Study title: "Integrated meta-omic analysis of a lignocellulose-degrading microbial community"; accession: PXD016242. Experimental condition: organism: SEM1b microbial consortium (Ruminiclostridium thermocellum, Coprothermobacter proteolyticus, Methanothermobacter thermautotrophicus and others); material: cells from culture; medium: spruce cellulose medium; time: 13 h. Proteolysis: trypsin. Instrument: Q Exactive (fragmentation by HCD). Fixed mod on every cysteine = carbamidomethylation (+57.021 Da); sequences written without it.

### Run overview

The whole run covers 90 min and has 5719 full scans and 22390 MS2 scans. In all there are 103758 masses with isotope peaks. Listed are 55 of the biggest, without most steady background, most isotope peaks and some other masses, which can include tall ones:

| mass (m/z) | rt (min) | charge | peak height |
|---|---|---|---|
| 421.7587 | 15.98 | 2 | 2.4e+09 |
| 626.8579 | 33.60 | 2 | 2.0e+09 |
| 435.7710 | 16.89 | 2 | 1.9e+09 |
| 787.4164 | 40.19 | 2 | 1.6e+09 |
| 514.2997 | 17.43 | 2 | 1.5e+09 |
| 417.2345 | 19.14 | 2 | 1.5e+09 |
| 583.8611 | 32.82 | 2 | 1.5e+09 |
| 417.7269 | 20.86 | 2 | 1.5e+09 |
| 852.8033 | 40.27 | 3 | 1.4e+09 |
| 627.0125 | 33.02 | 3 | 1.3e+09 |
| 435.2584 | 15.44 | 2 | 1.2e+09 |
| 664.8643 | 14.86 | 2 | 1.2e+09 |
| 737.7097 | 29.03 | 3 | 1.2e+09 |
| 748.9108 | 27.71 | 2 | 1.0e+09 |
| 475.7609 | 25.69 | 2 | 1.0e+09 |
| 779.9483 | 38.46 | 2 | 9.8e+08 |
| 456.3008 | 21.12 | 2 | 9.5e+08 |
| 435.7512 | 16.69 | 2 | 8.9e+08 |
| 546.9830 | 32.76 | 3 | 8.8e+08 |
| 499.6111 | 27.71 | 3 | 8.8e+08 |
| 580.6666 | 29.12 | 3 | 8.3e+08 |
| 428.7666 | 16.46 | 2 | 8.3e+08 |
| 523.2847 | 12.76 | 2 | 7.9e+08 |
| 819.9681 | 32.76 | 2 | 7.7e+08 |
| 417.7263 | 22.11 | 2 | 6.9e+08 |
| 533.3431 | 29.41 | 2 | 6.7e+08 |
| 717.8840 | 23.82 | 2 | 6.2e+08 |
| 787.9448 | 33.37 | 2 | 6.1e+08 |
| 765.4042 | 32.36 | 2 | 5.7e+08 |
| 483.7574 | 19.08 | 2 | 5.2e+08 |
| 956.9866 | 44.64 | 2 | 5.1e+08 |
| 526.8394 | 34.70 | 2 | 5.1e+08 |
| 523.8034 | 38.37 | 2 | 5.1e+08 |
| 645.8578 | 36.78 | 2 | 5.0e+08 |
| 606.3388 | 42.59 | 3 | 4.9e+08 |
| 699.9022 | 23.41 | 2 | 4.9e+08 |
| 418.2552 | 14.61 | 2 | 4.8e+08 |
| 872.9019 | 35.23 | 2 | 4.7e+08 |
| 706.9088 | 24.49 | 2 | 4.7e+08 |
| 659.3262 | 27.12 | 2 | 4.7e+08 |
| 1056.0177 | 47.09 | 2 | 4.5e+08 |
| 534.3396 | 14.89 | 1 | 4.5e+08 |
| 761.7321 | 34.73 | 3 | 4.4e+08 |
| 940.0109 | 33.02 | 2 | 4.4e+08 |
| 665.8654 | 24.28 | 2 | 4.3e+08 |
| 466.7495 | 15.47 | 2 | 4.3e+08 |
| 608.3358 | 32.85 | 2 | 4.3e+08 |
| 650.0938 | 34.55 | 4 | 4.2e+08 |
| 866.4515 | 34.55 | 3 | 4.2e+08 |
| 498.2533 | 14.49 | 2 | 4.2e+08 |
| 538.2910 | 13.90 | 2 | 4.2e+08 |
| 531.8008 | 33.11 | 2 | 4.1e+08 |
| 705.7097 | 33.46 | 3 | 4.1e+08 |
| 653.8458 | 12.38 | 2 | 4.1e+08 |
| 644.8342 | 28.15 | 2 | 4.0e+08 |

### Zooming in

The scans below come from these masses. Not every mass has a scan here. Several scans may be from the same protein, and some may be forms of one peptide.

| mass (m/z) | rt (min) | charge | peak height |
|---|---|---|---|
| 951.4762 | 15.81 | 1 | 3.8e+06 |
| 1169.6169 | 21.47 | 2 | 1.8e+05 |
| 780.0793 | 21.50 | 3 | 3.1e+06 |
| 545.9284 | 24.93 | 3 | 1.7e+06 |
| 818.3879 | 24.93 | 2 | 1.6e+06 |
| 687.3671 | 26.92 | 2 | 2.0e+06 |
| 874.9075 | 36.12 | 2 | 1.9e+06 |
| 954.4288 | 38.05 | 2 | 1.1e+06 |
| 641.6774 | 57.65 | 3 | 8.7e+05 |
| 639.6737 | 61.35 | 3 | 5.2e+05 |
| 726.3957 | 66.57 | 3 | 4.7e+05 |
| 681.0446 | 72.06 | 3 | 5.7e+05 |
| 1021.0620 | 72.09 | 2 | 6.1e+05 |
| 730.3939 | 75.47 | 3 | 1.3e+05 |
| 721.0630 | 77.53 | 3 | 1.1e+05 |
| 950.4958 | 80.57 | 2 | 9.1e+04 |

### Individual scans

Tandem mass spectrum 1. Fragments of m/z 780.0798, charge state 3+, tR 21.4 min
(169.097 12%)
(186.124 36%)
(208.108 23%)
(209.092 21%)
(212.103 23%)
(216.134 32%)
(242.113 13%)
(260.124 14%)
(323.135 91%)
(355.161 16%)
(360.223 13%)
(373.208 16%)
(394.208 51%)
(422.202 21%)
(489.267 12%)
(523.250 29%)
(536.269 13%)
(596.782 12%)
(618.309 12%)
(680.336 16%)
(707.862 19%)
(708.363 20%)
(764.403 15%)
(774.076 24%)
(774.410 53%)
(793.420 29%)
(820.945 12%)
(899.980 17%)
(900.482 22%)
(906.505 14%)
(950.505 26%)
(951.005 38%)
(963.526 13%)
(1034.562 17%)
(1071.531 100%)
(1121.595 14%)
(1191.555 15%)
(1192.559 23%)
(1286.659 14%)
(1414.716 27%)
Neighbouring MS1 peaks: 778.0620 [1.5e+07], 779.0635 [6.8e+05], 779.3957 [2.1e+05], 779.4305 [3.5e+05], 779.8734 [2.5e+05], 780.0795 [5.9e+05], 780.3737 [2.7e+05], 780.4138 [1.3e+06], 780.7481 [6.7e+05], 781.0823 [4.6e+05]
Assignments:
| m/z | ion |
|---|---|
| 208.11 | b2-H2O |
| 209.09 | b2-NH3 |
| 212.10 | internal PN |
| 216.13 | internal SK |
| 242.11 | internal TSA-H2O |
| 260.12 | internal TSA |
| 323.14 | b3-NH3 |
| 355.16 | internal PEQ |
| 360.22 | y3 |
| 373.21 | internal TSAL |
| 422.20 | b4-NH3 |
| 489.27 | y4 |
| 523.25 | b5-NH3 |
| 536.27 | y9^2+ |
| 618.31 | y5 |
| 680.34 | b7-H2O |
| 707.86 | y13^2+ |
| 708.36 | y13^2+ 13C |
| 764.40 | y14^2+ |
| 774.08 | p-H2O^3+ |
| 774.41 | p-NH3^3+ |
| 793.42 | b8-H2O |
| 820.95 | y15^2+ |
| 899.98 | y17^2+ |
| 900.48 | y17^2+ 13C |
| 906.51 | b9-H2O |
| 950.51 | y18^2+ |
| 951.01 | y18^2+ 13C |
| 963.53 | b10-H2O |
| 1034.56 | b11-H2O |
| 1071.53 | y9 |
| 1121.60 | b12-H2O |
| 1286.66 | y11 |
| 1414.72 | y13 |
Top hit: QPNVTSALIGASKPEQVEENVK (90%)

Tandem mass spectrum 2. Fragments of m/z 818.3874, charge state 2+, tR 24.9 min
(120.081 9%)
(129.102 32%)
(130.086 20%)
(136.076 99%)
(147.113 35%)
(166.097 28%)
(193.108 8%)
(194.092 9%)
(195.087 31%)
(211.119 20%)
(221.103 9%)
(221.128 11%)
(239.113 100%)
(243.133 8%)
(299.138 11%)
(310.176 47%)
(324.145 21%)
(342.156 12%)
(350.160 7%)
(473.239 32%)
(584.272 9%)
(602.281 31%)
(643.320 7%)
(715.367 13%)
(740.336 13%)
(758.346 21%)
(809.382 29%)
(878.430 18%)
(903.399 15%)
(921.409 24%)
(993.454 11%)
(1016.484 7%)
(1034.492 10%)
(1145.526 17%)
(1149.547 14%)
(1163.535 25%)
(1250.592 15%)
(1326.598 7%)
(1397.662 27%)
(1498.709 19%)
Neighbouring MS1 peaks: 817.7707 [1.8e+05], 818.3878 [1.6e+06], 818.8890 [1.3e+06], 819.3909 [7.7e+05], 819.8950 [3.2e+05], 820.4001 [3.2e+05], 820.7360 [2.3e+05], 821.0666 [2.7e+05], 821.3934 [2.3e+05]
Assignments:
| m/z | ion |
|---|---|
| 120.08 | imm(F) |
| 129.10 | y1-H2O |
| 130.09 | y1-NH3 |
| 136.08 | imm(Y) |
| 147.11 | y1 |
| 211.12 | a2 |
| 221.10 | b2-H2O |
| 239.11 | b2 |
| 243.13 | internal IE |
| 310.18 | y2 |
| 473.24 | y3 |
| 584.27 | y4-H2O |
| 602.28 | y4 |
| 643.32 | b6 |
| 715.37 | y5 |
| 740.34 | b7-H2O |
| 758.35 | b7 |
| 809.38 | p-H2O^2+ |
| 878.43 | y6 |
| 903.40 | b8-H2O |
| 921.41 | b8 |
| 993.45 | y7 |
| 1016.48 | b9-H2O |
| 1034.49 | b9 |
| 1145.53 | b10-H2O |
| 1149.55 | y9 |
| 1163.54 | b10 |
| 1250.59 | y10 |
| 1326.60 | b11 |
| 1397.66 | y11 |
| 1498.71 | y12 |
Top hit: HTFTGVDYIEYYK (99%)

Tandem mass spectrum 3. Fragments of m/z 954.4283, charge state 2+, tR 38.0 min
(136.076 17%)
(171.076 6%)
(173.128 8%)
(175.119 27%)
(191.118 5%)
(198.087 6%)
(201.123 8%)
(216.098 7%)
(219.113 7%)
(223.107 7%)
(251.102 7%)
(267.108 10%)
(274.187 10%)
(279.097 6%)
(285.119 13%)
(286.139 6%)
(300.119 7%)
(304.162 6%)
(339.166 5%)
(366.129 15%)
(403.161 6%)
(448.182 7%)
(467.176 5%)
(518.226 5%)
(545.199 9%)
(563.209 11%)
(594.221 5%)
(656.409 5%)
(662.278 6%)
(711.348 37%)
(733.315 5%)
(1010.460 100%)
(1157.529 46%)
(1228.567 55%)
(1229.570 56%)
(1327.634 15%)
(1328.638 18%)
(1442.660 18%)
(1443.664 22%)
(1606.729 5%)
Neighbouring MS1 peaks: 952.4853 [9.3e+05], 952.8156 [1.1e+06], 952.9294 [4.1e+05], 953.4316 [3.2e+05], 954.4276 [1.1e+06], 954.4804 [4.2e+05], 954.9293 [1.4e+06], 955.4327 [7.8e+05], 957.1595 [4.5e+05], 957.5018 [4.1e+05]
Assignments:
| m/z | ion |
|---|---|
| 136.08 | imm(Y) |
| 175.12 | y1 |
| 191.12 | internal AF-CO |
| 198.09 | b3-H2O |
| 216.10 | b3 |
| 219.11 | internal AF |
| 223.11 | internal SY-CO |
| 251.10 | internal SY |
| 279.10 | internal YD |
| 285.12 | b4-H2O |
| 286.14 | internal DVA |
| 300.12 | internal PSD |
| 304.16 | y2 |
| 366.13 | internal SYD |
| 448.18 | b5-H2O |
| 467.18 | internal TSYD |
| 563.21 | b6-H2O |
| 594.22 | internal PSDYM |
| 662.28 | b7-H2O |
| 711.35 | y5 |
| 733.32 | b8-H2O |
| 1010.46 | y8 |
| 1157.53 | y9 |
| 1228.57 | y10 |
| 1229.57 | y10 13C |
| 1327.63 | y11 |
| 1328.64 | y11 13C |
| 1442.66 | y12 |
| 1443.66 | y12 13C |
Top hit: GGTSYDVAFPSDYMIER (99%)

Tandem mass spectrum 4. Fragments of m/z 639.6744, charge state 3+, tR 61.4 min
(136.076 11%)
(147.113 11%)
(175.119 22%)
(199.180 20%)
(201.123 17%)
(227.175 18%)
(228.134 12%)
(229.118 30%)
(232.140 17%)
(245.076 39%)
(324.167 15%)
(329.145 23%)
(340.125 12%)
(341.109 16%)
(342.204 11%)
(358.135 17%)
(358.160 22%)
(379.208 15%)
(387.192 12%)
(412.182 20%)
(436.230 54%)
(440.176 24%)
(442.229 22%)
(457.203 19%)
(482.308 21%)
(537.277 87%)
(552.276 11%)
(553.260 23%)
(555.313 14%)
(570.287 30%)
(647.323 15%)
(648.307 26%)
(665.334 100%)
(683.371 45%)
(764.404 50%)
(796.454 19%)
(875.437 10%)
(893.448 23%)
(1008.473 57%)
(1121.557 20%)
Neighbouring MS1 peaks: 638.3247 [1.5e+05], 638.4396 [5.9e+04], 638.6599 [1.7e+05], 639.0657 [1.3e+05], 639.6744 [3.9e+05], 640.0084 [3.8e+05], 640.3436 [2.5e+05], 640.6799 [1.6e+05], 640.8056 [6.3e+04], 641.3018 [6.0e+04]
Assignments:
| m/z | ion |
|---|---|
| 175.12 | y1 |
| 199.18 | internal LL-CO |
| 201.12 | internal LD-CO |
| 227.18 | internal LL |
| 228.13 | internal VQ |
| 229.12 | internal LD |
| 232.14 | y2 |
| 245.08 | internal DE |
| 324.17 | y6-H2O^2+ |
| 329.15 | internal NDV |
| 340.13 | b3-H2O |
| 341.11 | b3-NH3 |
| 342.20 | internal ILD |
| 358.14 | b3 |
| 358.16 | internal LDE |
| 379.21 | y3 |
| 436.23 | y4 |
| 440.18 | b4-NH3 |
| 442.23 | internal NDVL |
| 457.20 | b4 |
| 537.28 | y5 |
| 552.28 | b5-H2O |
| 553.26 | b5-NH3 |
| 570.29 | b5 |
| 647.32 | y6-H2O |
| 648.31 | y6-NH3 |
| 665.33 | y6 |
| 683.37 | b6 |
| 764.40 | y7 |
| 796.45 | b7 |
| 875.44 | y8-H2O |
| 893.45 | y8 |
| 1008.47 | y9 |
| 1121.56 | y10 |
Top hit: QNDVLLILDEVQTGFGR (99%)

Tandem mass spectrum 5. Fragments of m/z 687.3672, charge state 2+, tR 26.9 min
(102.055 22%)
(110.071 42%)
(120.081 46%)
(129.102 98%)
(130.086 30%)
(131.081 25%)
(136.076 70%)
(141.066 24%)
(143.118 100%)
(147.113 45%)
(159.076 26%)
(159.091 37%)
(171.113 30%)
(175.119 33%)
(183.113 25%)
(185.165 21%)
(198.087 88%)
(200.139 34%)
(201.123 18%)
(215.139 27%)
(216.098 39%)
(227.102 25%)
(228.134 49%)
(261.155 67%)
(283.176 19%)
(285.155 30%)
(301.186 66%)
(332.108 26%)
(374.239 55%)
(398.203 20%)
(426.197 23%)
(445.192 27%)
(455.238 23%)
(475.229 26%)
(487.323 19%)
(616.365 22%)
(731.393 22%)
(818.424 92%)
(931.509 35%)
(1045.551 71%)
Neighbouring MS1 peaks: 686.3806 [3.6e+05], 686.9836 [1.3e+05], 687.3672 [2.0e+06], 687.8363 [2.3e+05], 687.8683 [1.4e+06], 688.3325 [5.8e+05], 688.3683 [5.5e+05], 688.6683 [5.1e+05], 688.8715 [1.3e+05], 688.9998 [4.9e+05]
Assignments:
| m/z | ion |
|---|---|
| 102.06 | imm(E) |
| 129.10 | y1-H2O |
| 130.09 | y1-NH3 |
| 131.08 | a2 |
| 141.07 | b2-H2O |
| 143.12 | internal GI-CO |
| 147.11 | y1 |
| 159.08 | b2 |
| 171.11 | internal GI |
| 183.11 | internal LS-H2O |
| 198.09 | b3-H2O |
| 200.14 | internal IN-CO |
| 201.12 | internal LS |
| 216.10 | b3 |
| 228.13 | internal IN |
| 261.16 | y2 |
| 285.16 | internal GIN |
| 332.11 | internal SDE |
| 374.24 | y3 |
| 426.20 | b5-NH3 |
| 445.19 | internal LSDE |
| 487.32 | y4 |
| 616.37 | y5 |
| 731.39 | y6 |
| 818.42 | y7 |
| 931.51 | y8 |
| 1045.55 | y9 |
Top hit: ASGINLSDEILNK (99%)

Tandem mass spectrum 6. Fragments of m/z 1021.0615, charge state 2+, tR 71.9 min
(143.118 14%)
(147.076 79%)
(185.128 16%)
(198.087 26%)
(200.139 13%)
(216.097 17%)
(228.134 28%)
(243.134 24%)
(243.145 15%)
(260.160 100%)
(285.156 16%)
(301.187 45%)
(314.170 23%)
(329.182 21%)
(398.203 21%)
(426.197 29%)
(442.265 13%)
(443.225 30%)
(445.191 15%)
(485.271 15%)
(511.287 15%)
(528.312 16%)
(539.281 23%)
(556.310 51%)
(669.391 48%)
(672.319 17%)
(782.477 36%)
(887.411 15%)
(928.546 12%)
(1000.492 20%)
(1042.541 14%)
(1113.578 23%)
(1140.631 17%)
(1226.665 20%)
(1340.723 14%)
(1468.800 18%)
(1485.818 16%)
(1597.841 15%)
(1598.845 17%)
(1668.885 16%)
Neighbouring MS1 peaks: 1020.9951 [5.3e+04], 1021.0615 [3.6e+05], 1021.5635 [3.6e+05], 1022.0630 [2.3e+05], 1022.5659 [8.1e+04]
Compared with scan 5, the neutral mass is about 667.39 Da heavier. Recurring here: that scan's b3. Moved by the same mass: that scan's y2 to 928.55 (y8 here), y7 to 1485.82 (y13 here).
Assignments:
| m/z | ion |
|---|---|
| 147.08 | y1 |
| 185.13 | internal AI |
| 198.09 | b3-H2O |
| 200.14 | internal IN-CO |
| 216.10 | b3 |
| 228.13 | internal IN |
| 243.13 | y2-NH3 |
| 243.15 | internal NK |
| 260.16 | y2 |
| 285.16 | internal GIN |
| 301.19 | a4 |
| 314.17 | internal IEA |
| 329.18 | b4 |
| 426.20 | b5-NH3 |
| 442.27 | internal KIEA |
| 443.23 | b5 |
| 445.19 | internal LSDE |
| 485.27 | internal NKIE |
| 528.31 | a6 |
| 539.28 | b6-NH3 |
| 556.31 | b6 |
| 887.41 | b9 |
| 928.55 | y8 |
| 1000.49 | b10 |
| 1113.58 | b11 |
| 1468.80 | b14 |
| 1485.82 | y13 |
| 1597.84 | b15 |
| 1598.85 | b15 13C |
| 1668.89 | b16 |
Top hit: ASGINLSDEILNKIEAILQ (99%)

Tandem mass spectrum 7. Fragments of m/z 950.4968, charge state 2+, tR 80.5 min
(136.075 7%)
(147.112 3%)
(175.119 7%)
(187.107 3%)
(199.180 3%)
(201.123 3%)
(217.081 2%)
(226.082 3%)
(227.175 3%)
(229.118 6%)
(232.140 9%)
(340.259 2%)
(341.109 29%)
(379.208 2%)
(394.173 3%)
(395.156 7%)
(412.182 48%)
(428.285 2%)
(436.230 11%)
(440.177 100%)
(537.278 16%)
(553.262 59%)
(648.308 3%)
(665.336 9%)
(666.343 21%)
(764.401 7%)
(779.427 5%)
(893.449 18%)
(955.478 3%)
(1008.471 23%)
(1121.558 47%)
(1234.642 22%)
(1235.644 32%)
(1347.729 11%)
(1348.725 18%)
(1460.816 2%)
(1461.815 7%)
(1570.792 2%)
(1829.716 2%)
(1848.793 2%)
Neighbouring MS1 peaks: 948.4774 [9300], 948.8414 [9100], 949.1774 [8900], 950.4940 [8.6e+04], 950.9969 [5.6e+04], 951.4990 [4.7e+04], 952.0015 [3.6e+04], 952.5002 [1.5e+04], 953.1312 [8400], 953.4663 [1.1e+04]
Compared with scan 4, the neutral mass is about 17.02 Da lighter. Recurring here: that scan's y3, y4, y5, y6, y7, y8, y9 and y10. Moved by the same mass: that scan's b3 to 341.11, b4 to 440.18, b5 to 553.26, b6 to 666.34, b7 to 779.43.
Assignments:
| m/z | ion |
|---|---|
| 175.12 | y1 |
| 199.18 | internal LL-CO |
| 201.12 | internal LD-CO |
| 226.08 | b2 |
| 227.18 | internal LL |
| 229.12 | internal LD |
| 232.14 | y2 |
| 340.26 | internal LLI |
| 341.11 | b3 |
| 379.21 | y3 |
| 412.18 | a4 |
| 436.23 | y4 |
| 440.18 | b4 |
| 537.28 | y5 |
| 553.26 | b5 |
| 648.31 | y6-NH3 |
| 665.34 | y6 |
| 666.34 | b6 |
| 764.40 | y7 |
| 779.43 | b7 |
| 893.45 | y8 |
| 1008.47 | y9 |
| 1121.56 | y10 |
| 1234.64 | y11 |
| 1235.64 | b11 |
| 1347.73 | y12 |
| 1460.82 | y13 |
Top hit: [-17.0265]-QNDVLLILDEVQTGFGR (99%)

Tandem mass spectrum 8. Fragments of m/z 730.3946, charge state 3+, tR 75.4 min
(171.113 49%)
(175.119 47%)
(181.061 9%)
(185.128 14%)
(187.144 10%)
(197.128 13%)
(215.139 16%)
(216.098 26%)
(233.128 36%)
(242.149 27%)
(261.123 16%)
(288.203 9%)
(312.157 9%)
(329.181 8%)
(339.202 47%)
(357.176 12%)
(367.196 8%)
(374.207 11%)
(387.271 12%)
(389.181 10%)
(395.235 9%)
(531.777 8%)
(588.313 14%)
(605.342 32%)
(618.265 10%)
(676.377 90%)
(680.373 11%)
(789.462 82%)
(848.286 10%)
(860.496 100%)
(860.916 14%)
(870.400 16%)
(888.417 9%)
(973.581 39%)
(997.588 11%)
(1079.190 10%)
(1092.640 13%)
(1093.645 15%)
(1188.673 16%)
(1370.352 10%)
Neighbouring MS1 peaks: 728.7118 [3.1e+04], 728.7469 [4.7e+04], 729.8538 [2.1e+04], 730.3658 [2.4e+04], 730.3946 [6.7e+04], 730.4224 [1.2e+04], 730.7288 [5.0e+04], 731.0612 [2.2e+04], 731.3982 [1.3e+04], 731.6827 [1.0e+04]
Assignments:
| m/z | ion |
|---|---|
| 171.11 | b2 |
| 175.12 | y1 |
| 185.13 | internal LA |
| 187.14 | internal IT-CO |
| 197.13 | internal IT-H2O |
| 215.14 | internal IT |
| 216.10 | internal SQ |
| 242.15 | b3 |
| 288.20 | y2 |
| 329.18 | a4 |
| 357.18 | b4 |
| 387.27 | y3 |
| 389.18 | internal AW[+31.9898]V |
| 395.24 | y6^2+ |
| 588.31 | y4-NH3 |
| 605.34 | y4 |
| 676.38 | y5 |
| 789.46 | y6 |
| 860.50 | y7 |
| 870.40 | b9-H2O |
| 888.42 | b9 |
| 973.58 | y8 |
| 1188.67 | y10 |
Top hit: AVADEMGITLSQLAIAW[+31.9898]VLR (90%)

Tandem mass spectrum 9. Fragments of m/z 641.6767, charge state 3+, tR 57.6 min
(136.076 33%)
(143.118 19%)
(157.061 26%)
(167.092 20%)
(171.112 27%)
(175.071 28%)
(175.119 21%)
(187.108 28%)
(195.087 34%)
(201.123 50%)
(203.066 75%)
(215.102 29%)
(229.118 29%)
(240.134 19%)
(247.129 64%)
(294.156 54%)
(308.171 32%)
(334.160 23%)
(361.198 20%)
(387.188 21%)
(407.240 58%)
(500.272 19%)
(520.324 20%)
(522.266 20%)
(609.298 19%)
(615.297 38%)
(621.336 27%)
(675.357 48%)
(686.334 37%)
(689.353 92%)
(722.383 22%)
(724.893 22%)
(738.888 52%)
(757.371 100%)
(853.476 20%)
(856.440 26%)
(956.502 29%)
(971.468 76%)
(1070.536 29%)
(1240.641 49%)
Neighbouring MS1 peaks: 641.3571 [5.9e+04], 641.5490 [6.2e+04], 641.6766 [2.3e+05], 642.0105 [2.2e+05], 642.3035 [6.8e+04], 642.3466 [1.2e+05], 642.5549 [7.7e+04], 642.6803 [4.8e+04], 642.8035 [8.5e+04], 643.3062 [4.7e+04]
Assignments:
| m/z | ion |
|---|---|
| 143.12 | internal AV-CO |
| 167.09 | internal GH-CO |
| 171.11 | internal AV |
| 175.07 | internal SD-CO |
| 187.11 | internal VD-CO |
| 195.09 | internal GH |
| 201.12 | internal IS |
| 203.07 | internal SD |
| 215.10 | internal VD |
| 229.12 | y2-H2O |
| 240.13 | b2-H2O |
| 247.13 | y2 |
| 294.16 | internal GHV |
| 308.17 | internal LGH |
| 334.16 | y3 |
| 387.19 | b3 |
| 407.24 | internal VLGH |
| 500.27 | b4 |
| 615.30 | b5 |
| 686.33 | b6 |
| 689.35 | b13^2+ |
| 722.38 | y7-H2O |
| 738.89 | b14^2+ |
| 757.37 | b7 |
| 853.48 | y8 |
| 856.44 | b8 |
| 971.47 | b9 |
| 1070.54 | b10 |
| 1240.64 | b12 |
Top hit: KEEIDAAVDVLGHVISDL (99%)

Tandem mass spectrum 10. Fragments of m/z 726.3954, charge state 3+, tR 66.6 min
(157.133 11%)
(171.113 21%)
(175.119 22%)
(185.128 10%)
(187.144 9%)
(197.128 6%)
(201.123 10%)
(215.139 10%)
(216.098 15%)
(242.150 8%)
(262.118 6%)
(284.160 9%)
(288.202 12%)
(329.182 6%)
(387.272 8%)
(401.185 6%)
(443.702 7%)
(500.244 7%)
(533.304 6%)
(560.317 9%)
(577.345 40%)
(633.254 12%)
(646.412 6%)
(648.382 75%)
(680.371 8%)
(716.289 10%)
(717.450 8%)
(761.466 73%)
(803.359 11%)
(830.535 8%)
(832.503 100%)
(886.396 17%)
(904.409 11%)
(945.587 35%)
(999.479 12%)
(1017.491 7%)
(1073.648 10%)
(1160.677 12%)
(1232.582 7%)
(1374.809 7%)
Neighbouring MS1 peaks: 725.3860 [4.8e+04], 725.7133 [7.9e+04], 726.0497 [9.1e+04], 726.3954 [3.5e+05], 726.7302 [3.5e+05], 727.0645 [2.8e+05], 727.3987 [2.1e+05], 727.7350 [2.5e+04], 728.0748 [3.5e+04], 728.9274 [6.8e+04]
Compared with scan 8, this peptide measures about 12.00 Da lighter. Shared peaks include scan 8's b2, b3, y1, y2 and y3.
Assignments:
| m/z | ion |
|---|---|
| 157.13 | internal LA-CO |
| 171.11 | b2 |
| 175.12 | y1 |
| 185.13 | internal LA |
| 187.14 | internal IT-CO |
| 197.13 | internal IT-H2O |
| 201.12 | internal LS |
| 215.14 | internal IT |
| 216.10 | internal SQ |
| 242.15 | b3 |
| 262.12 | internal AW[+3.9949] |
| 288.20 | y2 |
| 329.18 | internal LSQ |
| 387.27 | y3 |
| 560.32 | y4-NH3 |
| 577.35 | y4 |
| 633.25 | b6 |
| 648.38 | y5 |
| 761.47 | y6 |
| 803.36 | b8 |
| 832.50 | y7 |
| 886.40 | b9-H2O |
| 904.41 | b9 |
| 945.59 | y8 |
| 999.48 | b10-H2O |
| 1017.49 | b10 |
| 1073.65 | y9 |
| 1160.68 | y10 |
| 1232.58 | b12 |
| 1374.81 | y12 |
Top hit: AVADEM[+15.9949]GITLSQLAIAW[+3.9949]VLR (90%)

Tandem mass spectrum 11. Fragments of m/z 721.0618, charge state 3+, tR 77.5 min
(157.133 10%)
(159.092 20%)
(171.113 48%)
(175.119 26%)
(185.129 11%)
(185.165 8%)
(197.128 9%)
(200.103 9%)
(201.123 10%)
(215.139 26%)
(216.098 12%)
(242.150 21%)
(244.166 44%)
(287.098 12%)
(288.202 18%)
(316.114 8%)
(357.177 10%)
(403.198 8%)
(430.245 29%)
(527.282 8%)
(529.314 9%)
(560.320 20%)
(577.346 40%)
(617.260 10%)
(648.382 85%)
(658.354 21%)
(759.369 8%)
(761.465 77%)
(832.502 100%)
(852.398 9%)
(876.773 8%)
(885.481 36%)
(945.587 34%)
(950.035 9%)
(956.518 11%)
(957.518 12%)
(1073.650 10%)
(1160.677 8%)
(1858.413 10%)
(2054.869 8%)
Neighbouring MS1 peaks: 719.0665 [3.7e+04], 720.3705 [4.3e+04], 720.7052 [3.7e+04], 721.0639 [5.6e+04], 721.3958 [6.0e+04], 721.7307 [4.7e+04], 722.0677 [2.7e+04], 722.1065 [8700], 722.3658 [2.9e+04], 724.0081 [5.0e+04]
Against scan 10, this peptide measures about 16.00 Da lighter. Shared peaks include that scan's y2, y4, y5, y6, y7, y8, y9 and y10. Moved by the same mass: scan 10's b6 to 617.26.
Assignments:
| m/z | ion |
|---|---|
| 157.13 | internal LA-CO |
| 159.09 | imm(W) |
| 171.11 | b2 |
| 175.12 | y1 |
| 185.13 | internal LA |
| 197.13 | internal IT-H2O |
| 201.12 | internal LS |
| 215.14 | internal IT |
| 216.10 | internal SQ |
| 242.15 | b3 |
| 288.20 | y2 |
| 316.11 | internal ADE |
| 357.18 | b4 |
| 403.20 | internal MGIT |
| 560.32 | y4-NH3 |
| 577.35 | y4 |
| 617.26 | b6 |
| 648.38 | y5 |
| 761.47 | y6 |
| 832.50 | y7 |
| 945.59 | y8 |
| 1073.65 | y9 |
| 1160.68 | y10 |
Top hit: AVADEMGITLSQLAIAW[+3.9949]VLR (90%)

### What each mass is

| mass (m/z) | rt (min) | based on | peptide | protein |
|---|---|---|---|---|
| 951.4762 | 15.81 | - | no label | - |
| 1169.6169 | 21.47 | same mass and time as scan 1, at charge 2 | QPNVTSALIGASKPEQVEENVK | Aldo/keto reductase (A3DC43) |
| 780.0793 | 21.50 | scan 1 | QPNVTSALIGASKPEQVEENVK | Aldo/keto reductase (A3DC43) |
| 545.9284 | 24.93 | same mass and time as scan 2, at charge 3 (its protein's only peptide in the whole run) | HTFTGVDYIEYYK | Coenzyme F420:L-glutamate ligase-like domain-containing protein (L7VNG7) (rests on one peptide) |
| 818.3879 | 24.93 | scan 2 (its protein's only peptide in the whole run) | HTFTGVDYIEYYK | Coenzyme F420:L-glutamate ligase-like domain-containing protein (L7VNG7) (rests on one peptide) |
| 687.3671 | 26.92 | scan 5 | ASGINLSDEILNK | Aldo/keto reductase (A3DC43) |
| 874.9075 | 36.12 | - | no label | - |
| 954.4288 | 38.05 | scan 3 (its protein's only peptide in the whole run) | GGTSYDVAFPSDYMIER | Spermidine/putrescine transport system substrate-binding protein (A0A1H2TWS4) (rests on one peptide) |
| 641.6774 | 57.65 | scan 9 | KEEIDAAVDVLGHVISDL | argD |
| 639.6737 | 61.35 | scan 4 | QNDVLLILDEVQTGFGR | argD |
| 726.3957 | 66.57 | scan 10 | AVADEM[+15.9949]GITLSQLAIAW[+3.9949]VLR | Aldo/keto reductase (A3DC43) |
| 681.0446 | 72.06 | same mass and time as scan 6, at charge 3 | ASGINLSDEILNKIEAILQ | Aldo/keto reductase (A3DC43) |
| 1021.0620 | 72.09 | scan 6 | ASGINLSDEILNKIEAILQ | Aldo/keto reductase (A3DC43) |
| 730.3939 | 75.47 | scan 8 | AVADEMGITLSQLAIAW[+31.9898]VLR | Aldo/keto reductase (A3DC43) |
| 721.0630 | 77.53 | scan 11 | AVADEMGITLSQLAIAW[+3.9949]VLR | Aldo/keto reductase (A3DC43) |
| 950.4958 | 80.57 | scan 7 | [-17.0265]-QNDVLLILDEVQTGFGR | argD |

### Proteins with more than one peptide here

- Scans 1, 5, 6, 8, 10 and 11: 4 peptides of Aldo/keto reductase (Cthe_0283, A3DC43, Acetivibrio thermocellus). These scans cover residues 255-315 of its 315 residues.
- Scans 4, 7 and 9: 2 peptides of Acetylornithine aminotransferase (argD, O27392, Methanothermobacter thermautotrophicus). These scans cover residues 209-225 and 373-390 of its 390 residues.